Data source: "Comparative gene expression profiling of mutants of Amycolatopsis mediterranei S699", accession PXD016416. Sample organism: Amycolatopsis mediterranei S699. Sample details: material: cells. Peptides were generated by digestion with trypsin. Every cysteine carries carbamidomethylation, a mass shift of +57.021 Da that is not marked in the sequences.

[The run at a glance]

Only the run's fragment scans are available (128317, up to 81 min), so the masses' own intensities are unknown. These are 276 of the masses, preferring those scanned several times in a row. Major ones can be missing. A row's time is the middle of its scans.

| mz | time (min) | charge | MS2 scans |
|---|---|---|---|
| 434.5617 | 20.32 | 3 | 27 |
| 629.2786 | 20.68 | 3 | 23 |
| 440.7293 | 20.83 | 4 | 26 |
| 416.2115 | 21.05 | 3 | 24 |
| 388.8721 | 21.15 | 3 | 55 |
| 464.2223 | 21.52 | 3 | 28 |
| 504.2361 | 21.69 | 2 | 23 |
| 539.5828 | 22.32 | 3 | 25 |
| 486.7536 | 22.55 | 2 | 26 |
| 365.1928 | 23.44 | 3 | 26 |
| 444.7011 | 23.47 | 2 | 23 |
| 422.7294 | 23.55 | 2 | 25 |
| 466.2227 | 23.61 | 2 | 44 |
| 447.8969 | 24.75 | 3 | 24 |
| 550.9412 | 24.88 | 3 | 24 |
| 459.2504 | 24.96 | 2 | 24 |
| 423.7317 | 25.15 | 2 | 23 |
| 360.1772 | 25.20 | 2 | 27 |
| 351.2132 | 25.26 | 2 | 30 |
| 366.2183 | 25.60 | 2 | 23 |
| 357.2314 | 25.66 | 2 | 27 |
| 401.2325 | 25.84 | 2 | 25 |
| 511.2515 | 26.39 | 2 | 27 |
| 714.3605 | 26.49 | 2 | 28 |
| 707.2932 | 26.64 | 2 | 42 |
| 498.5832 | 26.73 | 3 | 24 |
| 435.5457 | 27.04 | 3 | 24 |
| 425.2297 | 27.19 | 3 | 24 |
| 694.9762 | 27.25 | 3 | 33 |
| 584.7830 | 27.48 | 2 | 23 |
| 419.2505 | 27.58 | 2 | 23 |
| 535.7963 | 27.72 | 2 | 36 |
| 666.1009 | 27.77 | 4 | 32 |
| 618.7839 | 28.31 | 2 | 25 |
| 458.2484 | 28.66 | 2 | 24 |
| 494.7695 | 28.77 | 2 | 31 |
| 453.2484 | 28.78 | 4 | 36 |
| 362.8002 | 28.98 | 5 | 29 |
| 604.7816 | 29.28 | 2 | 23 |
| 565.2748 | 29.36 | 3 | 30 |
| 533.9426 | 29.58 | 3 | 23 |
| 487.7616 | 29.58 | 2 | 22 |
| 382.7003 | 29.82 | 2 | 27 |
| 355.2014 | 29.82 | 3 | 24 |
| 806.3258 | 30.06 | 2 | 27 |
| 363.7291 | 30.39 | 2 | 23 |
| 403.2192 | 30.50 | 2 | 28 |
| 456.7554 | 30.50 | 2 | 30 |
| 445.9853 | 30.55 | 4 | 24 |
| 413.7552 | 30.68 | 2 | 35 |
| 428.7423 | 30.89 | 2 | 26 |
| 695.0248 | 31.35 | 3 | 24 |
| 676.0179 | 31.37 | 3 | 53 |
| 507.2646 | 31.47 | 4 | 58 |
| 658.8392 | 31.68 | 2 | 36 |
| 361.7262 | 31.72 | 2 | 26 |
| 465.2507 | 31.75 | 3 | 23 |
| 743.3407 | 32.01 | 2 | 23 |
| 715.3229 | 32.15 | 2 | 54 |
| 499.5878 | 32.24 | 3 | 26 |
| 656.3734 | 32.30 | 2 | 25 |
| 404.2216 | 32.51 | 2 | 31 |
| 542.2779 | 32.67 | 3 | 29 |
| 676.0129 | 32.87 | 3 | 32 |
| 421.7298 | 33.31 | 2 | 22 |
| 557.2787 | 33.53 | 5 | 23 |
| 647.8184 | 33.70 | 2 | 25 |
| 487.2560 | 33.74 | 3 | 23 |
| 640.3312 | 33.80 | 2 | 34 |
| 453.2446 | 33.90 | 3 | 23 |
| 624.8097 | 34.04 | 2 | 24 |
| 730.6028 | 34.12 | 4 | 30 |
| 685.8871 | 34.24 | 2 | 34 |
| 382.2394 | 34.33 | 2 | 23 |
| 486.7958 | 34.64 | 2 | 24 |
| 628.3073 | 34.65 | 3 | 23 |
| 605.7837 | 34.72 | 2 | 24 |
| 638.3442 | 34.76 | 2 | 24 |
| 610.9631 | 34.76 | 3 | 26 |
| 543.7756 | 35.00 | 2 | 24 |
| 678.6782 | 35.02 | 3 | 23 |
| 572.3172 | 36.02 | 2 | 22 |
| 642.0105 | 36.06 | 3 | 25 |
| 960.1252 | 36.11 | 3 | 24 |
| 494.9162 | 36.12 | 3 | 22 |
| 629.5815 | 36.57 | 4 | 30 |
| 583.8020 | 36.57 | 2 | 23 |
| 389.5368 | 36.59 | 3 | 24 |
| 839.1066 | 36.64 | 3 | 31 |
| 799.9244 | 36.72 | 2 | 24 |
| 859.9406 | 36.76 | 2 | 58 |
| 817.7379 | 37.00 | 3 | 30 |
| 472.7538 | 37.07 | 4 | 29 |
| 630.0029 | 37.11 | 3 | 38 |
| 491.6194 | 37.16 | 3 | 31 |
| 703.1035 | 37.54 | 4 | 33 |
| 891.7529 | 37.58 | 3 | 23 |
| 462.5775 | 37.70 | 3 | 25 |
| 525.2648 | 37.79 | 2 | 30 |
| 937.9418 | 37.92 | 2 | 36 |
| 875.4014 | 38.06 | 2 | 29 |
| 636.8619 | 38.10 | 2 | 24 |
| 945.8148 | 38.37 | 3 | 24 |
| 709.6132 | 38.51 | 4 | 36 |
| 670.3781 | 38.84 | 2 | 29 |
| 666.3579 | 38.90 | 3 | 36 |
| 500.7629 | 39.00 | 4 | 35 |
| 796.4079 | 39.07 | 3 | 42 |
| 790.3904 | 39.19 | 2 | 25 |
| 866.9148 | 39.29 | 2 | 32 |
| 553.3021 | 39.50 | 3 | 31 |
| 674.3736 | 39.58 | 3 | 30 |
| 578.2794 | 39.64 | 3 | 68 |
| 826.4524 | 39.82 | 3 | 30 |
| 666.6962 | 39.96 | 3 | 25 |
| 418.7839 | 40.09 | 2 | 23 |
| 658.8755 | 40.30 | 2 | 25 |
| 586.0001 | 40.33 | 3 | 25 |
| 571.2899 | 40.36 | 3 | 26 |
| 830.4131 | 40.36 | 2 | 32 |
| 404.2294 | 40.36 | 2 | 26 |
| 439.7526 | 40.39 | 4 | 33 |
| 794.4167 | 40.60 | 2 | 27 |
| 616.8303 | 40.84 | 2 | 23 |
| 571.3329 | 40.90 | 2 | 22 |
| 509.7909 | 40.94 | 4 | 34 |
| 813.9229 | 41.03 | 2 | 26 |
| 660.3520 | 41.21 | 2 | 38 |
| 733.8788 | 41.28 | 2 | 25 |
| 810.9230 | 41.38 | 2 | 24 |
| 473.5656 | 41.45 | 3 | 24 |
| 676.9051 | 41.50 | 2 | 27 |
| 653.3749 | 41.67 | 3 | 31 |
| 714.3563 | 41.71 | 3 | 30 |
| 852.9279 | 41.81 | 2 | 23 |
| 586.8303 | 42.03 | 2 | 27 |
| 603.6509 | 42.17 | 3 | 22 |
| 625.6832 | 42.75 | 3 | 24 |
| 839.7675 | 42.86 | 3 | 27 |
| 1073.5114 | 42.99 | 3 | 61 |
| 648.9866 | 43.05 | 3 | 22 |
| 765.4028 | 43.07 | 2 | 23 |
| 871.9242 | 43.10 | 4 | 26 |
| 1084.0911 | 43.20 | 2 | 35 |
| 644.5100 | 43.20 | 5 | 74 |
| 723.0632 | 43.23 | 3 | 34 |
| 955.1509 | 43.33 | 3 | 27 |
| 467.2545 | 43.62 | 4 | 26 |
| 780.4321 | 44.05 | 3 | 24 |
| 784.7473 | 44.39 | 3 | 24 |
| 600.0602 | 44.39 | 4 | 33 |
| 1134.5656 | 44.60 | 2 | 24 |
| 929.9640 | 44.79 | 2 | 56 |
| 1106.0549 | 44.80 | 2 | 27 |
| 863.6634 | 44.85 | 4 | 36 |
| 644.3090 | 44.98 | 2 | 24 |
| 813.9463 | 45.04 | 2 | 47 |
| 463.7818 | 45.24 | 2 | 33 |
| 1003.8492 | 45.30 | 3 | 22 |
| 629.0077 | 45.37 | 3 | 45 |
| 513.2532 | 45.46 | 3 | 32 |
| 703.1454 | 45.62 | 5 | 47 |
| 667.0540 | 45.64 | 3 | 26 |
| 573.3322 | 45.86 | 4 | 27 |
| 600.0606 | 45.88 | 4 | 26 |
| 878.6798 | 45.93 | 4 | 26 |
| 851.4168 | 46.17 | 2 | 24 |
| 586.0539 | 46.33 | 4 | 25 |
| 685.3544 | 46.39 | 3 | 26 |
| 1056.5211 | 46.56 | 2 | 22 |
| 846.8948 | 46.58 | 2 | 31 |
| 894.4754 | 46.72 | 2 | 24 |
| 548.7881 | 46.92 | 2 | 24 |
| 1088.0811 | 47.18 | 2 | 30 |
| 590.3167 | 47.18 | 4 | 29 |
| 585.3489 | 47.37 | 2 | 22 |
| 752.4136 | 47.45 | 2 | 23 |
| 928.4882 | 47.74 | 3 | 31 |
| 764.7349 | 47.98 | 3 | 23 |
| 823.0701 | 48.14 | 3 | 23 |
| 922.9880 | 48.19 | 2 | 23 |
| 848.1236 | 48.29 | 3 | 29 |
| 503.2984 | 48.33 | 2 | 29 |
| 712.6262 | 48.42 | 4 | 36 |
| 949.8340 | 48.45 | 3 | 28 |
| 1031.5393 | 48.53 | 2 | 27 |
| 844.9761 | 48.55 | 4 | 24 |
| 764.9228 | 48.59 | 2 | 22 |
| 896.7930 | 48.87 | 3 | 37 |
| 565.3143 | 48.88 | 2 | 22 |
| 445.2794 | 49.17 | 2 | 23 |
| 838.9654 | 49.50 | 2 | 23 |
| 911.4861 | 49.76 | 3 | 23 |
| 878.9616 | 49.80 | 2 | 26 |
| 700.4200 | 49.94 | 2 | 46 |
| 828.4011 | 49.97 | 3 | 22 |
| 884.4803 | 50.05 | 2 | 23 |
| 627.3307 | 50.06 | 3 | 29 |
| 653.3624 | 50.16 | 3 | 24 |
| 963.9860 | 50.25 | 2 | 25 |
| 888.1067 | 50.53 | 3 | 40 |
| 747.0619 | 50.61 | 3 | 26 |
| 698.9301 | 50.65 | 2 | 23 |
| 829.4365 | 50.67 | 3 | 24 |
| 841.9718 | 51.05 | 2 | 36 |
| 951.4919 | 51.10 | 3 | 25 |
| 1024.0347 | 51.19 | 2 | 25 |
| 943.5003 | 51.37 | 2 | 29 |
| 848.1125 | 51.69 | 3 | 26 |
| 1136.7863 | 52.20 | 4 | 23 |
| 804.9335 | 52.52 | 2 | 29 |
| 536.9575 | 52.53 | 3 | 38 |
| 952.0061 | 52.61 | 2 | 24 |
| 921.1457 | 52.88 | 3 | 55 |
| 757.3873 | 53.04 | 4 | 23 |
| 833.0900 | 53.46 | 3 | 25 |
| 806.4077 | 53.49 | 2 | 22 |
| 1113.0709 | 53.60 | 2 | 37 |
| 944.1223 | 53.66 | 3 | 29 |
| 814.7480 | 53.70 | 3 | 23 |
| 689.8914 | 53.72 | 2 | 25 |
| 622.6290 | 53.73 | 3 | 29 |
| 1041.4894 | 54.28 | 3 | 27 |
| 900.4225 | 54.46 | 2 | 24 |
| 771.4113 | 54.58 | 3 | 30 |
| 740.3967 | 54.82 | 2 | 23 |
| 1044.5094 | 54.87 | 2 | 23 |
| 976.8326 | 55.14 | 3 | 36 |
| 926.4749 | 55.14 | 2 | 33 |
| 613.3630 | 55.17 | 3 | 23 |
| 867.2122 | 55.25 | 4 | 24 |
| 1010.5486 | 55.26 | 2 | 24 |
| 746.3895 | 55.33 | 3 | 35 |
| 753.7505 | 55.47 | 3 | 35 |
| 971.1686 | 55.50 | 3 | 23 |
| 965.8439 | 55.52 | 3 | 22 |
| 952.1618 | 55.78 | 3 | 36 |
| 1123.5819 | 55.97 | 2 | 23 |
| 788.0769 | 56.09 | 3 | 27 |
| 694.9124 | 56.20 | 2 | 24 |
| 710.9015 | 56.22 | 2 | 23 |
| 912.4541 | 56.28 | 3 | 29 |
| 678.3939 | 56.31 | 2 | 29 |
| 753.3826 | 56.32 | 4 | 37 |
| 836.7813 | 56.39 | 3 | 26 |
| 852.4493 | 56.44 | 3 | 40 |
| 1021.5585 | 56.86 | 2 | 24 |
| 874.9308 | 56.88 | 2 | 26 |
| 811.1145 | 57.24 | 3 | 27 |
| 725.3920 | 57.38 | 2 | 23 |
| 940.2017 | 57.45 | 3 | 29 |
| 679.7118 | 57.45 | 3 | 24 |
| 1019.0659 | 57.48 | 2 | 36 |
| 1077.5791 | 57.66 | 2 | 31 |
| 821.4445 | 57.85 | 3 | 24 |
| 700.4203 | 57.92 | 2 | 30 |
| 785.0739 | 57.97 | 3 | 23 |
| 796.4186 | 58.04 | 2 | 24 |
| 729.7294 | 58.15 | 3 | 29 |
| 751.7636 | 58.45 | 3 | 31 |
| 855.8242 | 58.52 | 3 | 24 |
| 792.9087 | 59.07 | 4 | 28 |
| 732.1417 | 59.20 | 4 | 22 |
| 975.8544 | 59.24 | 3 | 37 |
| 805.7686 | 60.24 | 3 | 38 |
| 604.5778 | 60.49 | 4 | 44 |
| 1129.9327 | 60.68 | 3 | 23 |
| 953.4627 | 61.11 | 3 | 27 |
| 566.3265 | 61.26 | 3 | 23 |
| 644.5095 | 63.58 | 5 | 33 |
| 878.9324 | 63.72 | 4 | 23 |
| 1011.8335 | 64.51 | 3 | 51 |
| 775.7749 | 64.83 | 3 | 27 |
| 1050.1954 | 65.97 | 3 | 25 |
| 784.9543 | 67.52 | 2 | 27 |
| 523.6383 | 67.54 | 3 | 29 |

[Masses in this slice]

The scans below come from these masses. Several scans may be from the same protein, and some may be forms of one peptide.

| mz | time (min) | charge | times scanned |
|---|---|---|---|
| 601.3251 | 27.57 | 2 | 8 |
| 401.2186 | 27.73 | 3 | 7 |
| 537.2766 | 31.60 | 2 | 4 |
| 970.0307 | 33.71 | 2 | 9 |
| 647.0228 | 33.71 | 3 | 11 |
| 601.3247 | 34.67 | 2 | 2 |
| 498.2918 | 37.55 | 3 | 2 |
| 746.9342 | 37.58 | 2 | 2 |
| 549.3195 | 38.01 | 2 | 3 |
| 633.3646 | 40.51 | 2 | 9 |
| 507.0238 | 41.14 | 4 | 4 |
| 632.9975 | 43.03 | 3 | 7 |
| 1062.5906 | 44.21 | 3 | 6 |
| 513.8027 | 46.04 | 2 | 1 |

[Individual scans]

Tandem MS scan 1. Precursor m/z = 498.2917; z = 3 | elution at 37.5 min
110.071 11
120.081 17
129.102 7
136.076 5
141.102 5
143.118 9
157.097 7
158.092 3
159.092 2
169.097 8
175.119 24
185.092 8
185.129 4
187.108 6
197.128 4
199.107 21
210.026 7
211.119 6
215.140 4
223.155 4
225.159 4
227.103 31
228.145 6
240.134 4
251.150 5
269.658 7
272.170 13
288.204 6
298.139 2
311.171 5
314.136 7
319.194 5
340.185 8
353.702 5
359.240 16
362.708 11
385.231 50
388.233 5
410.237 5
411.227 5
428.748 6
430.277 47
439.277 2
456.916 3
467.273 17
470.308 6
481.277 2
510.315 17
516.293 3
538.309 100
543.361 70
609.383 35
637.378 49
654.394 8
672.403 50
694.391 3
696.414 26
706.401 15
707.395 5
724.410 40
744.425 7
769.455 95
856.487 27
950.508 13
Call: ARPAAAVSPELAALR
Est. probability: 99%
Peak labels:
int PA-28	141.102
int SP-28	157.097
y1-17	158.092
int PA	169.097
y1	175.119
int SP	185.092
int LA	185.129
int VS	187.108
int PE-28	199.107
b2-17	211.119
int PE	227.103
b2	228.145
int PAA	240.134
b6^2	269.658
y2	288.204
int PAAA	311.171
int SPE	314.136
b7^2	319.194
int PEL	340.185
b8-18^2	353.702
y3	359.240
b8^2	362.708
y7^2	385.231
int PAAAV	410.237
int PELA	411.227
y8^2	428.748
y4	430.277
a5	439.277
b5	467.273
a6	510.315
b6	538.309
y5	543.361
a7	609.383
b7	637.378
y6-18	654.394
y6	672.403
a8	696.414
b8-18	706.401
b8	724.410
y7	769.455
y8	856.487
b10	950.508

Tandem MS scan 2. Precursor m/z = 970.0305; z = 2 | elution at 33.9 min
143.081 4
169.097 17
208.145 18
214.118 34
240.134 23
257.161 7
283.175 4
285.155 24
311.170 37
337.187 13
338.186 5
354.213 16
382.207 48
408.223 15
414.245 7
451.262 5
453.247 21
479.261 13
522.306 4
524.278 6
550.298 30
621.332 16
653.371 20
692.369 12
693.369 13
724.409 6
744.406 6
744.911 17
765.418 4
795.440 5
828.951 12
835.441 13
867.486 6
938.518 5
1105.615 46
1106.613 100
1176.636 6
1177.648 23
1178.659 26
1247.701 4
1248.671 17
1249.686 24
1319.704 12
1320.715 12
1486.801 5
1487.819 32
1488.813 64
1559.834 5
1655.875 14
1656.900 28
Call: AAAAPAPAAAAPAAAAAPAAPAAR
Est. probability: 99%
Peak labels:
b2	143.081
b3	214.118
int AAP	240.134
a4	257.161
b4	285.155
int AAAP	311.170
int APAP	337.187
a5	354.213
b5	382.207
int PAPAA	408.223
y4	414.245
b6	453.247
int PAPAAA	479.261
a7	522.306
b7	550.298
b8	621.332
y7	653.371
b9	692.369
y8	724.409
y9	795.440
y13	1105.615
y14	1176.636
y15	1247.701
y18	1486.801

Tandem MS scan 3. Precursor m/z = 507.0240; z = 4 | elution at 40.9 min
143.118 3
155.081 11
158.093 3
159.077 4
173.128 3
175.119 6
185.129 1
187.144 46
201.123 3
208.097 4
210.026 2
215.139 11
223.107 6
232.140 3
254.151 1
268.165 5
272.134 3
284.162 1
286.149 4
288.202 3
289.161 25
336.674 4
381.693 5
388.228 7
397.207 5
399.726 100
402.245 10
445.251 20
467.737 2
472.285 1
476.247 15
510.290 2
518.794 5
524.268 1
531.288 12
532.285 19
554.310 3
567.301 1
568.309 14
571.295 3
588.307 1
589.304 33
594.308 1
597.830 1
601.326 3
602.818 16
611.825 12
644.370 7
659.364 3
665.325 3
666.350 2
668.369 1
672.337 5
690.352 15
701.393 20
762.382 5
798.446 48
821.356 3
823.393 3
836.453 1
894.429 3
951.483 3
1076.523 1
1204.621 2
Call: KLASEHGIDLASLTGSGVGGR
Est. probability: 99%
Peak labels:
y1-17	158.093
y1	175.119
y2	232.140
y3-17	272.134
y7-18^2	286.149
y3	289.161
y8-18^2	336.674
y4	388.228
y5	445.251
b9-17^2	467.737
b9^2	476.247
y6	532.285
b11^2	568.309
y7-18	571.295
y7	589.304
b12-18^2	602.818
b12^2	611.825
b13-18^2	659.364
b6	666.350
b13^2	668.369
y8-18	672.337
y8	690.352
b9	951.483
b12-18	1204.621
Probably co-isolated: TLPGLELGGR/2 at m/z 506.79, with b2 215.139, y4 402.245, y5 531.288, y6 644.370, y7 701.393, y8 798.446

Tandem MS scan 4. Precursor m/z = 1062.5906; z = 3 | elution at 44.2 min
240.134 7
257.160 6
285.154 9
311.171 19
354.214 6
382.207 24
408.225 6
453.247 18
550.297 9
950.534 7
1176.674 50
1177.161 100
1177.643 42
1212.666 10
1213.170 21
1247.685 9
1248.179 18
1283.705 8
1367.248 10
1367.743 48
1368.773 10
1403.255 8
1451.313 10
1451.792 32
Against scan 2, the neutral mass is about 1246.70 Da heavier. The peaks in common include scan 2's b4, b5, b6 and b7.
Call: AAAAPAPAAAAPAAAAAPAAPAARPAAAVSPELAALR
Est. probability: 60%
Peak labels:
int AAP	240.134
a4	257.160
b4	285.154
int AAAP	311.171
a5	354.214
b5	382.207
int PAPAA	408.225
b6	453.247
b7	550.297
y20^2	950.534
y26^2	1176.674
y28^2	1247.685
y28^2 isotope	1248.179
y31^2	1367.248
y33^2	1451.313

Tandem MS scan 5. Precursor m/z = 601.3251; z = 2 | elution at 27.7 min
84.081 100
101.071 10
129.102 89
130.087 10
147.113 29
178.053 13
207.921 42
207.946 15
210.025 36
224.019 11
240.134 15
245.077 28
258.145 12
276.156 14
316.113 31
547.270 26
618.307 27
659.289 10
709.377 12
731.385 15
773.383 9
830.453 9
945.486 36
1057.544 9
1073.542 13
Call: KQDVLAAAEEK
Est. probability: 99%
Peak labels:
imm. K-17	84.081
imm. Q	101.071
y1-18	129.102
y1-17	130.087
y1	147.113
b2-17	240.134
y2-18	258.145
y2	276.156
y5	547.270
y6	618.307
b7-17	709.377
y7	731.385
y8	830.453
y9	945.486
y10	1073.542

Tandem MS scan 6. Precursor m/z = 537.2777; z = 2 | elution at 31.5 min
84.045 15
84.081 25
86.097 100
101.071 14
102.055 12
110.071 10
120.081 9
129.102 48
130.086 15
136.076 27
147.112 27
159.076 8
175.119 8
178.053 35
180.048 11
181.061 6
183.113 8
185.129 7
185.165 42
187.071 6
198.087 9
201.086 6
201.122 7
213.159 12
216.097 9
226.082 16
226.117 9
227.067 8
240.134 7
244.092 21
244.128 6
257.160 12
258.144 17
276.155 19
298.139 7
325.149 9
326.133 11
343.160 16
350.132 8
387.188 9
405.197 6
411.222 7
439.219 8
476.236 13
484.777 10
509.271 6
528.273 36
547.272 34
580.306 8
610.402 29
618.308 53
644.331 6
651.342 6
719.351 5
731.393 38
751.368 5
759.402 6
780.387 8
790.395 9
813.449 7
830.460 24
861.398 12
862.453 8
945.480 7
Compared with scan 5, this peptide measures about 128.09 Da lighter. Shared peaks include that scan's y1, y2, y5, y6, y7, y8 and y9.
Call: QDVLAAAEEK
Est. probability: 99%
Peak labels:
imm. E-18	84.045
imm. K-17	84.081
imm. L/I	86.097
a1	101.071
imm. E	102.055
y1-18	129.102
y1-17	130.086
y1	147.112
int LA	185.129
int VL-28	185.165
int AE	201.086
int VL	213.159
a2	216.097
b2-18	226.082
b2-17	227.067
b2	244.092
y2-18	258.144
y2	276.155
b3-18	325.149
b3-17	326.133
b3	343.160
y3-18	387.188
y3	405.197
b4-17	439.219
y4	476.236
b5-18	509.271
prec-18^2	528.273
y5	547.272
b6-18	580.306
y6	618.308
b7-18	651.342
y7	731.393
b8-18	780.387
y8	830.460
y9	945.480

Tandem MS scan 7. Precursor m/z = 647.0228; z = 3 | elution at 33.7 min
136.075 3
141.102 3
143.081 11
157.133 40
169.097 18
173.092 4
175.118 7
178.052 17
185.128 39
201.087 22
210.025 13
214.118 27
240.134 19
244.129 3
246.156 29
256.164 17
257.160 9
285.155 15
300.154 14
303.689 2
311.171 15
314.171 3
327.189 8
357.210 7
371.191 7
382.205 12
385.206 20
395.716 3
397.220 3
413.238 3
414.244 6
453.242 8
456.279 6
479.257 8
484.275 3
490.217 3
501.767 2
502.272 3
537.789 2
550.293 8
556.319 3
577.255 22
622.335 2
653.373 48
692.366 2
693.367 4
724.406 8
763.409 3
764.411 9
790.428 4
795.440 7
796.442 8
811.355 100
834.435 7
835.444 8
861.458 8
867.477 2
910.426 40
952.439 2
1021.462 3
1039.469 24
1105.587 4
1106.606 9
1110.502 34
The same neutral mass as scan 2, at another charge and at about the same time. Recurring here: that scan's b5, b6, b7, b9, y4, y7, y8 and y9.
Call: AAAAPAPAAAAPAAAAAPAAPAAR
Est. probability: 99%
Peak labels:
b2	143.081
y1	175.118
b3	214.118
int AAP	240.134
y2	246.156
a4	257.160
b4	285.155
int AAAP	311.171
y7^2	327.189
b5	382.205
y4-17	397.220
y4	414.244
b6	453.242
int PAPAAA	479.257
b7	550.293
y6	556.319
y7	653.373
b9	692.366
y8	724.406
b10	763.409
y9	795.440
b11	834.435

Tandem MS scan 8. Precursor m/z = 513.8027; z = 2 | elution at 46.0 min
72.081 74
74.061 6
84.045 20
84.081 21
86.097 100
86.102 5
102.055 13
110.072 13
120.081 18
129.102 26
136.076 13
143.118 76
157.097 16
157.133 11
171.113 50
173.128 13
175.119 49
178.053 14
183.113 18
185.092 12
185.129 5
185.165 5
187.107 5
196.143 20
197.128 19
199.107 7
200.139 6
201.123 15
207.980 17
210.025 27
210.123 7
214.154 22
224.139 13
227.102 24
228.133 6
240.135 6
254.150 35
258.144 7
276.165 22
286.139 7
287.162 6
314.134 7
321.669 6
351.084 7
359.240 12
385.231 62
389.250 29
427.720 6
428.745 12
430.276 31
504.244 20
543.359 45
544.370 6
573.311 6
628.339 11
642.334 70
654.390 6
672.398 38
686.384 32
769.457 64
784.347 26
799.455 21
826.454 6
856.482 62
Compared with scan 1, this peptide measures about 466.26 Da lighter. Shared peaks include scan 1's y3, y4, y5, y6, y7, y7^2, y8 and y8^2. Moved by the same mass: scan 1's b7 to 171.113 (b2 here), b8 to 258.144 (b3 here).
Call: AVSPELAALR
Est. probability: 99%
Peak labels:
imm. V	72.081
imm. E-18	84.045
imm. L/I	86.097
imm. E	102.055
a2	143.118
int SP-28	157.097
int LA-28	157.133
b2	171.113
y1	175.119
int SP	185.092
int LA	185.129
int VS	187.107
int PE-28	199.107
int PE	227.102
b3-18	240.135
b3	258.144
int SPE	314.134
y3	359.240
y7^2	385.231
y8^2	428.745
y4	430.276
y5	543.359
y6-18	654.390
y6	672.398
y7	769.457
y8	856.482

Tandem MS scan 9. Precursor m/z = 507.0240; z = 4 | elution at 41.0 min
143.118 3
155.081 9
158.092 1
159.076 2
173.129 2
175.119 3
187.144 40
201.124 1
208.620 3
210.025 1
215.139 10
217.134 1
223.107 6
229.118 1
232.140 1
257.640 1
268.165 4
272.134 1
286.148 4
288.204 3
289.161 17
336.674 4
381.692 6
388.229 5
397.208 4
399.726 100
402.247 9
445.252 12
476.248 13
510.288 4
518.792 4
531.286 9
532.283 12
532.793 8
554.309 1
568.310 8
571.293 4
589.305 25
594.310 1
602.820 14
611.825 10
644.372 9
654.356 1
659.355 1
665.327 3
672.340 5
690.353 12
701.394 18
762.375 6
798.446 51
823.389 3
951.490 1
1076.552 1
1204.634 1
Same precursor as scan 3 and at about the same time. Shared peaks include scan 3's y1, y2, y3, y4, y5, y6, y7 and y8.
Call: KLASEHGIDLASLTGSGVGGR
Est. probability: 99%
Peak labels:
y1-17	158.092
y1	175.119
y2	232.140
y6-18^2	257.640
y3-17	272.134
y7-18^2	286.148
y3	289.161
y8-18^2	336.674
y4	388.229
y5	445.252
b9^2	476.248
y6	532.283
b10^2	532.793
b11^2	568.310
y7-18	571.293
y7	589.305
b12-18^2	602.820
b12^2	611.825
b13-18^2	659.355
y8-18	672.340
y8	690.353
b9	951.490
b12-18	1204.634
Probably co-isolated: TLPGLELGGR/2 at m/z 506.79, with b2 215.139, y4 402.247, y5 531.286, y6 644.372, y7 701.394, y8 798.446

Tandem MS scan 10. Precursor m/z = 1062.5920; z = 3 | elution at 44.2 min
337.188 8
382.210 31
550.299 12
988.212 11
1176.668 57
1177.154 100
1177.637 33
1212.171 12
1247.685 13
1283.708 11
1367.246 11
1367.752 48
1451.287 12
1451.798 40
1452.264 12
Call: AAAAPAPAAAAPAAAAAPAAPAARPAAAVSPELAALR
Est. probability: 60%
Peak labels:
int APAP	337.188
b5	382.210
b7	550.299
y26^2	1176.668
y27^2	1212.171
y28^2	1247.685
y31^2	1367.246
y33^2	1451.287
y33^2 isotope	1451.798

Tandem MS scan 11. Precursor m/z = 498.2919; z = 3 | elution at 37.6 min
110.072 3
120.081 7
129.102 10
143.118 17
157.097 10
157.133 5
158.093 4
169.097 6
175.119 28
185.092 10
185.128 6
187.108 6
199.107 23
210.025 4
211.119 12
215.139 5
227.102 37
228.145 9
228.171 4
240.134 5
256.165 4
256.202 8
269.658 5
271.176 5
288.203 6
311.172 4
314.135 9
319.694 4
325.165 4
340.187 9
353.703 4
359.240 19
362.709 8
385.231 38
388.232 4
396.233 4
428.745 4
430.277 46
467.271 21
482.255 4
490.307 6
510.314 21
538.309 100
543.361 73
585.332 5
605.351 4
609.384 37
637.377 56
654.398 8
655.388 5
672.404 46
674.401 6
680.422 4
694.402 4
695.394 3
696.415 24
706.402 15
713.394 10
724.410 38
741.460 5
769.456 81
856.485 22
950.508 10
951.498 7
The same precursor as scan 1 and at about the same time. Shared peaks include that scan's y3, y4, y5, y6, y7, y7^2, y8 and y8^2.
Call: ARPAAAVSPELAALR
Est. probability: 99%
Peak labels:
int SP-28	157.097
int LA-28	157.133
y1-17	158.093
int PA	169.097
y1	175.119
int SP	185.092
int LA	185.128
int VS	187.108
int PE-28	199.107
b2-17	211.119
int PE	227.102
b2	228.145
int PAA	240.134
int LAA	256.165
b6^2	269.658
y2-17	271.176
y2	288.203
int PAAA	311.172
int SPE	314.135
int PEL	340.187
b8-18^2	353.703
y3	359.240
b8^2	362.709
y7^2	385.231
b4	396.233
y8^2	428.745
y4	430.277
b5	467.271
a6	510.314
b6	538.309
y5	543.361
a7	609.384
b7	637.377
y6-18	654.398
y6	672.404
a8	696.415
b8-18	706.402
b8	724.410
y7	769.456
y8	856.485
b10	950.508

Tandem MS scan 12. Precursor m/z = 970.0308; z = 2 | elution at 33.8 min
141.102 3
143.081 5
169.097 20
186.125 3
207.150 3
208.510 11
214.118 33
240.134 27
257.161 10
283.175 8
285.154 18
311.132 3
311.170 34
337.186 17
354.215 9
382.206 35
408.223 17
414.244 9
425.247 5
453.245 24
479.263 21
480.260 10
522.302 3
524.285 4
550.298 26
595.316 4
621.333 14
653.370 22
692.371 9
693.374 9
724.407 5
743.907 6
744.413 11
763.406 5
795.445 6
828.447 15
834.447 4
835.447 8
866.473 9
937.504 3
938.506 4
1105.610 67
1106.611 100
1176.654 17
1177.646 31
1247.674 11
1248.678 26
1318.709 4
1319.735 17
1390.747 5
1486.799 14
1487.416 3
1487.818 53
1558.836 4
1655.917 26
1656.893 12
Same neutral mass as scan 7, at another charge and at about the same time. Shared peaks include scan 7's b7, b9, b10, b11, y4, y7, y8 and y9.
Call: AAAAPAPAAAAPAAAAAPAAPAAR
Est. probability: 99%
Peak labels:
b2	143.081
a3	186.125
b3	214.118
int AAP	240.134
a4	257.161
b4	285.154
int AAAP	311.170
int APAP	337.186
a5	354.215
b5	382.206
int PAPAA	408.223
y4	414.244
a6	425.247
b6	453.245
int PAPAAA	479.263
a7	522.302
b7	550.298
b8	621.333
y7	653.370
b9	692.371
y8	724.407
y18^2	743.907
b10	763.406
y9	795.445
b11	834.447
y10	866.473
y11	937.504
y11 isotope	938.506
y13	1105.610
y14	1176.654
y15	1247.674
y16	1318.709
y18	1486.799

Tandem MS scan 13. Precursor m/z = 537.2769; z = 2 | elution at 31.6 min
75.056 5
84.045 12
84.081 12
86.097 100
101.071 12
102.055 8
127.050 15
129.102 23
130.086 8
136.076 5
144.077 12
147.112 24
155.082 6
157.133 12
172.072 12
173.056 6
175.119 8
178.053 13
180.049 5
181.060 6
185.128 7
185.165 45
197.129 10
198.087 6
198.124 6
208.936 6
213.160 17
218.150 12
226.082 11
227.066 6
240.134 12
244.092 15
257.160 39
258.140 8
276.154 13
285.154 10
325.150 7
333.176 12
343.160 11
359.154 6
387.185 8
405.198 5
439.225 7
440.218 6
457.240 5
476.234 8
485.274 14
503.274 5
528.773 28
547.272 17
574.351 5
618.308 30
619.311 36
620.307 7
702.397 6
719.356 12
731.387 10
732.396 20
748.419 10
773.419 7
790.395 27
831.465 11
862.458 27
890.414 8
The same precursor as scan 6 and at about the same time. Shared peaks include scan 6's b3, y1, y2, y3, y4, y5, y6 and y7.
Call: QDVLAAAEEK
Est. probability: 99%
Peak labels:
imm. E-18	84.045
imm. K-17	84.081
imm. L/I	86.097
a1	101.071
imm. E	102.055
y1-18	129.102
y1-17	130.086
y1	147.112
b2-18	226.082
b2-17	227.066
b2	244.092
y2	276.154
b3-18	325.150
b3	343.160
y3-18	387.185
y3	405.198
y4	476.234
y5	547.272
y6	618.308
y7	731.387

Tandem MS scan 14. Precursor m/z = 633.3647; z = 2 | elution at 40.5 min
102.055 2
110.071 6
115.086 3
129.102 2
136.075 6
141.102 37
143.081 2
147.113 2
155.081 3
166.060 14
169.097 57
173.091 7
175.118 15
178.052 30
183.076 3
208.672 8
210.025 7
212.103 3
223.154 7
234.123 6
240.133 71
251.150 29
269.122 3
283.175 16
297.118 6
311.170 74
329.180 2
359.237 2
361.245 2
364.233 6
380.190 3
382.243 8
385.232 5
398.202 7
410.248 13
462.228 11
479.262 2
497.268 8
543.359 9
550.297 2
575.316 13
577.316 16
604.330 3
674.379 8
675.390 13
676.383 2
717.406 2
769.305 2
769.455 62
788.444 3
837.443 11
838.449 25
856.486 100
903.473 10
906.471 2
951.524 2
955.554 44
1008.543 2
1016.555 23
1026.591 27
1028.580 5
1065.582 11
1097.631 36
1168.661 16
Against scan 1, the neutral mass is about 227.14 Da lighter. Shared peaks include that scan's y1, y3, y5, y7, y7^2 and y8. Moved by the same mass: scan 1's b5 to 240.133 (b3 here), b6 to 311.170 (b4 here), b8 to 497.268 (b6 here).
Call: PAAAVSPELAALR
Est. probability: 99%
Peak labels:
imm. E	102.055
int AA-28	115.086
a2	141.102
int AA	143.081
b2	169.097
y1	175.118
b3	240.133
a4	283.175
b4	311.170
int AAVS	329.180
y3	359.237
y7^2	385.232
b6-18	479.262
b6	497.268
y5	543.359
y7	769.455
y8	856.486
y9	955.554
y10	1026.591
y11	1097.631
y12	1168.661

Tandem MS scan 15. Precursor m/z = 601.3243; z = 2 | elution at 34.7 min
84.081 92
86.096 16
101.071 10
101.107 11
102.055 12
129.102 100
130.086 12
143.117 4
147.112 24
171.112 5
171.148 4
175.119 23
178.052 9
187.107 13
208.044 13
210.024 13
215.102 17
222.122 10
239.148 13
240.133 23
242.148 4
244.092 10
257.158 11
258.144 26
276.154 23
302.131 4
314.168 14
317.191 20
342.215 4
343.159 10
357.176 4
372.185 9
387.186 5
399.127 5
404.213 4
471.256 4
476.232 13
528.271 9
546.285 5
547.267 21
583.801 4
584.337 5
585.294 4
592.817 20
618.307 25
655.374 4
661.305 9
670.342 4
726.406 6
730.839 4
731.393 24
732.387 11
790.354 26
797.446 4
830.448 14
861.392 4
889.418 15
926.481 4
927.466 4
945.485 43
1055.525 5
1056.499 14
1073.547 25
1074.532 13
The same precursor as scan 5, but 7 min later. Shared peaks include scan 5's y1, y2, y5, y6, y7, y8, y9 and y10.
Call: KQDVLAAAEEK
Est. probability: 99%
Peak labels:
imm. K-17	84.081
imm. L/I	86.096
imm. Q	101.071
a1	101.107
imm. E	102.055
y1-18	129.102
y1-17	130.086
y1	147.112
int DV-28	187.107
int DV	215.102
b2-18	239.148
b2-17	240.133
int QD	244.092
b2	257.158
y2-18	258.144
y2	276.154
int QDV	343.159
b3	372.185
y3-18	387.186
b4	471.256
y4	476.232
b10^2	528.271
y5	547.267
b5	584.337
prec-17^2	592.817
y6	618.307
b6	655.374
b7	726.406
y7	731.393
b8	797.446
y8	830.448
b9	926.481
y9-18	927.466
y9	945.485
b10	1055.525
y10-17	1056.499
y10	1073.547

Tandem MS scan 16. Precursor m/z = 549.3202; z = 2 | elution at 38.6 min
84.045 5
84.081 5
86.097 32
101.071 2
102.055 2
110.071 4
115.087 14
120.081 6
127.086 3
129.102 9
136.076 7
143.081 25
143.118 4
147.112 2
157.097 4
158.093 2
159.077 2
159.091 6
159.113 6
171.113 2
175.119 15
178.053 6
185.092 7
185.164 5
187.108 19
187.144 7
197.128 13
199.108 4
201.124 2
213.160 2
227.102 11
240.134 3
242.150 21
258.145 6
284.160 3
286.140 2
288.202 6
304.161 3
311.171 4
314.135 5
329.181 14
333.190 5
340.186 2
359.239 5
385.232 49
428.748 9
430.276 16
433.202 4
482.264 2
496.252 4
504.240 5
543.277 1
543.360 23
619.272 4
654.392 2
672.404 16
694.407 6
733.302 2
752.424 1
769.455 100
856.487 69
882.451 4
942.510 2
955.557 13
Against scan 8, this peptide measures about 71.04 Da heavier. Recurring here: that scan's y3, y4, y5, y6, y7, y7^2, y8 and y8^2. Moved by the same mass: that scan's b2 to 242.150 (b3 here), b3 to 329.181 (b4 here).
Call: AAVSPELAALR
Est. probability: 99%
Peak labels:
imm. E-18	84.045
imm. L/I	86.097
imm. E	102.055
a2	115.087
b2	143.081
int AV-28	143.118
int SP-28	157.097
y1-17	158.093
int VS-28	159.113
int AV	171.113
y1	175.119
int SP	185.092
int VS	187.108
int PE-28	199.108
int PE	227.102
int AVS-18	240.134
b3	242.150
int AVS	258.145
int VSP	284.160
y2	288.202
b4-18	311.171
int SPE	314.135
b4	329.181
int PEL	340.186
y3	359.239
y7^2	385.232
y8^2	428.748
y4	430.276
int PELAA	482.264
y5	543.360
y6-18	654.392
y6	672.404
y7-17	752.424
y7	769.455
y8	856.487
y9	955.557

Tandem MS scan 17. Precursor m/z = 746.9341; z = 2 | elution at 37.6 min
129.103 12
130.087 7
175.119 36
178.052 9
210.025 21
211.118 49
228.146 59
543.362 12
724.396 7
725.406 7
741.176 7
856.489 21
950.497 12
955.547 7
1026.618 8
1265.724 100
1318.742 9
Same neutral mass as scan 11, at another charge and at about the same time. The peaks in common include that scan's b2, b10, y1, y5 and y8.
Call: ARPAAAVSPELAALR
Est. probability: 90%
Peak labels:
y1	175.119
b2-17	211.118
b2	228.146
y5	543.362
y8	856.489
b10	950.497
y9	955.547
y13	1265.724
b14	1318.742

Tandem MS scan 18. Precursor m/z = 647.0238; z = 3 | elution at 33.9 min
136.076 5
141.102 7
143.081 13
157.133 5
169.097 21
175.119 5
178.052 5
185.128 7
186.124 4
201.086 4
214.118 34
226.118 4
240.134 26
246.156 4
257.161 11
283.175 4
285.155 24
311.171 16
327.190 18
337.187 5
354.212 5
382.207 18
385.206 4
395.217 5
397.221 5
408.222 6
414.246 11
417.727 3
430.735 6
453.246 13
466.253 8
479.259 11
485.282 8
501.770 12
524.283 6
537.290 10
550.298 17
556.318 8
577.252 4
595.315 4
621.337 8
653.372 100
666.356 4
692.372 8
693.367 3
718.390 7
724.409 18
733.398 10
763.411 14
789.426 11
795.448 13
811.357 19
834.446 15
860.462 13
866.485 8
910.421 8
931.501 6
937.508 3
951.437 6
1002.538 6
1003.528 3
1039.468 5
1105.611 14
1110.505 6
The same neutral mass as scan 12, in a different charge state and at about the same time. Shared peaks include scan 12's b10, b11, y4, y7, y8, y9, y10 and y13.
Call: AAAAPAPAAAAPAAAAAPAAPAAR
Est. probability: 99%
Peak labels:
int AP-28	141.102
b2	143.081
int AP	169.097
y1	175.119
a3	186.124
b3	214.118
int AAP	240.134
y2	246.156
a4	257.161
b4	285.155
int AAAP	311.171
y7^2	327.190
int APAP	337.187
a5	354.212
b5	382.207
y4-17	397.221
int PAPAA	408.222
y4	414.246
b6	453.246
int PAPAAA	479.259
y5	485.282
b7	550.298
y6	556.318
b8	621.337
y7	653.372
b9	692.372
y8	724.409
b10	763.411
y9	795.448
b11	834.446
y10	866.485
b12	931.501
b13	1002.538
y13	1105.611

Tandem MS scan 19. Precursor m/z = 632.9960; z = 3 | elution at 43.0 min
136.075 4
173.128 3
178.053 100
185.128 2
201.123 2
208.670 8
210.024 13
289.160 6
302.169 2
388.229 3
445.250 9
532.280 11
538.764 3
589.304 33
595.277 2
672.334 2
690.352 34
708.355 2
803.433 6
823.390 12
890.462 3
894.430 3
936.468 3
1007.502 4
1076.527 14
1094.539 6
Compared with scan 3, this peptide measures about 128.10 Da lighter. The peaks in common include scan 3's y3, y4, y5, y6, y7 and y8. Moved by the same mass: that scan's b9 to 823.390 (b8 here).
Call: LASEHGIDLASLTGSGVGGR
Est. probability: 99%
Peak labels:
int SL-28	173.128
b2	185.128
int SL	201.123
y3	289.160
int SLT	302.169
y4	388.229
y5	445.250
y6	532.280
b11-18^2	538.764
y7	589.304
b6	595.277
y8-18	672.334
y8	690.352
b7	708.355
y9	803.433
b8	823.390
y10	890.462
b9	936.468
b10	1007.502
b11-18	1076.527
b11	1094.539

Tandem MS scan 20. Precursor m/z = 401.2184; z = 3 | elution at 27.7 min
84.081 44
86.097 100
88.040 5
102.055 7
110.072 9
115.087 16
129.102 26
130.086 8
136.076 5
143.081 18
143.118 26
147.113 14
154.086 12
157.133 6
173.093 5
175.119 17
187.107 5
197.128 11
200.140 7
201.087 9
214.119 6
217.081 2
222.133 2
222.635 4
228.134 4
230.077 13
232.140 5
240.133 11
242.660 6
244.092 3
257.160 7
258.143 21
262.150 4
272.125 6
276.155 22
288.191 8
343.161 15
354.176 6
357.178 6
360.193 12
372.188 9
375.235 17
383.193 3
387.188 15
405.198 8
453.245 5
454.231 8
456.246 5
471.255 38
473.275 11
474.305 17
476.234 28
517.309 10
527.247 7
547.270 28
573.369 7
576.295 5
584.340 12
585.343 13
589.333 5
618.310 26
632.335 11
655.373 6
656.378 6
The same neutral mass as scan 15, at another charge, but 7 min earlier. Recurring here: that scan's b4, b5, b6, y1, y2, y4, y5 and y6.
Call: KQDVLAAAEEK
Est. probability: 99%
Peak labels:
imm. K-17	84.081
imm. L/I	86.097
imm. D	88.040
imm. E	102.055
int AA-28	115.087
y1-18	129.102
y1-17	130.086
int AA	143.081
y1	147.113
int AE-28	173.093
int AE	201.087
int AAA	214.119
b2-17	240.133
int QD	244.092
b2	257.160
y2-18	258.143
int AAE	272.125
y2	276.155
int QDV	343.161
b3-18	354.176
b3	372.188
y3-18	387.188
y3	405.198
b4-18	453.245
b4-17	454.231
int QDVL	456.246
b4	471.255
y4	476.234
y5	547.270
b5	584.340
y6	618.310
b6	655.373

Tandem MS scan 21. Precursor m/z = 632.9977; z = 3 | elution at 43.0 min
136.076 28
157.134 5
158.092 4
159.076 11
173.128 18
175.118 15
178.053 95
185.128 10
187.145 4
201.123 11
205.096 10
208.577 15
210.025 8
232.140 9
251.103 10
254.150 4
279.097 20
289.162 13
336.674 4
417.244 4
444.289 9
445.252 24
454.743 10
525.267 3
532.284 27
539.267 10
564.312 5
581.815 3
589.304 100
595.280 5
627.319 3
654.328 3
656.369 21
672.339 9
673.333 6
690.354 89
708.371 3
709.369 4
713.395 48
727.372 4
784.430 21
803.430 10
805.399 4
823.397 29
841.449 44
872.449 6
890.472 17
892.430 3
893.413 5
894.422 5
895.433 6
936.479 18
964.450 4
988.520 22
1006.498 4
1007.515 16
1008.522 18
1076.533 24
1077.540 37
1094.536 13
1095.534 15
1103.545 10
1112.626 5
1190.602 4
Same precursor as scan 19 and at about the same time. Shared peaks include scan 19's b11, y3, y5, y6, y7, y8, y9 and y10.
Call: LASEHGIDLASLTGSGVGGR
Est. probability: 99%
Peak labels:
a2	157.134
y1-17	158.092
int AS	159.076
int SL-28	173.128
y1	175.118
b2	185.128
int SL	201.123
y2	232.140
b3-18	254.150
y3	289.162
y8-18^2	336.674
y5	445.252
y6	532.284
y7	589.304
b6	595.280
prec-17^3	627.319
y8-18	672.339
y8-17	673.333
y8	690.354
b7	708.371
y9	803.430
b8	823.397
y10-18	872.449
y10	890.472
b9	936.479
b10	1007.515
b10 isotope	1008.522
b11-18	1076.533
b11	1094.536
b11 isotope	1095.534

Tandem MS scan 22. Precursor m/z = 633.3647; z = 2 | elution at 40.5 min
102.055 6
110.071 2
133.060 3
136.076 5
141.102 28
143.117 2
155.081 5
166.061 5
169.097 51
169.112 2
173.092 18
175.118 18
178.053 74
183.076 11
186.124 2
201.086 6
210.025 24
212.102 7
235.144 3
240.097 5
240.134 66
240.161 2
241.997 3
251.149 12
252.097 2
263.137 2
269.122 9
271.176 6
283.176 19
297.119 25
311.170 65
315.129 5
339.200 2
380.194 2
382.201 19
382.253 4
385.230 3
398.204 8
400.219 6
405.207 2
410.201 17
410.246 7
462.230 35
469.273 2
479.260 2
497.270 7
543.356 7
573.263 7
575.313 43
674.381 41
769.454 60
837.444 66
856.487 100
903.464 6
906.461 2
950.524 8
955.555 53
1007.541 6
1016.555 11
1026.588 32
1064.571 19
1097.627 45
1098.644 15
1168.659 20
Same precursor as scan 14 and at about the same time. Recurring here: that scan's y5, y7, y7^2, y8, y9, y10, y11 and y12.
Call: PAAAVSPELAALR
Est. probability: 99%
Peak labels:
imm. E	102.055
a2	141.102
b2	169.097
y1	175.118
b3	240.134
y2-17	271.176
a4	283.176
b4	311.170
y7^2	385.230
y9-18^2	469.273
b6-18	479.260
b6	497.270
y5	543.356
y7	769.454
y8	856.487
y9	955.555
y10	1026.588
y11	1097.627
y12	1168.659

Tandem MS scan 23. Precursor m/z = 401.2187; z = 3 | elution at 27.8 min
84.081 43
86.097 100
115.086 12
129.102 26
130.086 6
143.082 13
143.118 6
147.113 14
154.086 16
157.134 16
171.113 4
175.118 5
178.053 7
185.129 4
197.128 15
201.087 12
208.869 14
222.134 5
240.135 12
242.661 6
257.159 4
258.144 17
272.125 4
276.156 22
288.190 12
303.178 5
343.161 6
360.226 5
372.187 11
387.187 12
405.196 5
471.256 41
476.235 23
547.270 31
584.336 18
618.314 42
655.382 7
The same neutral mass as scan 15, in a different charge state, but 7 min earlier. Shared peaks include scan 15's b4, b5, b6, y1, y2, y4, y5 and y6.
Call: KQDVLAAAEEK
Est. probability: 99%
Peak labels:
imm. K-17	84.081
imm. L/I	86.097
int AA-28	115.086
y1-18	129.102
y1-17	130.086
int AA	143.082
y1	147.113
int LA-28	157.134
int LA	185.129
int AE	201.087
b2-17	240.135
b2	257.159
y2-18	258.144
int AAE	272.125
y2	276.156
int QDV	343.161
b3	372.187
y3-18	387.187
y3	405.196
b4	471.256
y4	476.235
y5	547.270
b5	584.336
y6	618.314
b6	655.382

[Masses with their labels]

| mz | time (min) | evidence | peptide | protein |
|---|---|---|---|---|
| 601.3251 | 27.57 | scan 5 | KQDVLAAAEEK | Dihydrolipoamide acetyltransferase component of pyruvate dehydrogenase complex (A0A9R0NU52) |
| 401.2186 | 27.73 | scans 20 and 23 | KQDVLAAAEEK | Dihydrolipoamide acetyltransferase component of pyruvate dehydrogenase complex (A0A9R0NU52) |
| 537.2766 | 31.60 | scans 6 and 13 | QDVLAAAEEK | Dihydrolipoamide acetyltransferase component of pyruvate dehydrogenase complex (A0A9R0NU52) |
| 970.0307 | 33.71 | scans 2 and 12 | AAAAPAPAAAAPAAAAAPAAPAAR | Dihydrolipoamide acetyltransferase component of pyruvate dehydrogenase complex (A0A9R0NU52) |
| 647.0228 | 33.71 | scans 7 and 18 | AAAAPAPAAAAPAAAAAPAAPAAR | Dihydrolipoamide acetyltransferase component of pyruvate dehydrogenase complex (A0A9R0NU52) |
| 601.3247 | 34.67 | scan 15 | KQDVLAAAEEK | Dihydrolipoamide acetyltransferase component of pyruvate dehydrogenase complex (A0A9R0NU52) |
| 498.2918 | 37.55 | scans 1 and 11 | ARPAAAVSPELAALR | Dihydrolipoamide acetyltransferase component of pyruvate dehydrogenase complex (A0A9R0NU52) |
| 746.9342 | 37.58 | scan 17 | ARPAAAVSPELAALR | Dihydrolipoamide acetyltransferase component of pyruvate dehydrogenase complex (A0A9R0NU52) |
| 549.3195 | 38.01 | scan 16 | AAVSPELAALR | Dihydrolipoamide acetyltransferase component of pyruvate dehydrogenase complex (A0A9R0NU52) |
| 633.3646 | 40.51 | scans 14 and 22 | PAAAVSPELAALR | Dihydrolipoamide acetyltransferase component of pyruvate dehydrogenase complex (A0A9R0NU52) |
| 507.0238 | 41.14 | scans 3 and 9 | KLASEHGIDLASLTGSGVGGR | Dihydrolipoamide acetyltransferase component of pyruvate dehydrogenase complex (A0A9R0NU52) |
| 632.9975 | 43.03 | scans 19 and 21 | LASEHGIDLASLTGSGVGGR | Dihydrolipoamide acetyltransferase component of pyruvate dehydrogenase complex (A0A9R0NU52) |
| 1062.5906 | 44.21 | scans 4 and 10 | AAAAPAPAAAAPAAAAAPAAPAARPAAAVSPELAALR (uncertain) | Dihydrolipoamide acetyltransferase component of pyruvate dehydrogenase complex (A0A9R0NU52), if the peptide is right |
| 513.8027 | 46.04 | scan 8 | AVSPELAALR | Dihydrolipoamide acetyltransferase component of pyruvate dehydrogenase complex (A0A9R0NU52) |

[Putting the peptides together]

- Scans 1, 2, 3, 5, 6, 7, 8, 9, 11, 12, 13, 14, 15, 16, 17, 18, 19, 20, 21, 22 and 23: 9 peptides of Dihydrolipoamide acetyltransferase component of pyruvate dehydrogenase complex (RAM_11045, A0A9R0NU52). These scans cover residues 287-307, 310-320 and 323-359 of its 597 residues. Scans 4 and 10 may belong here too.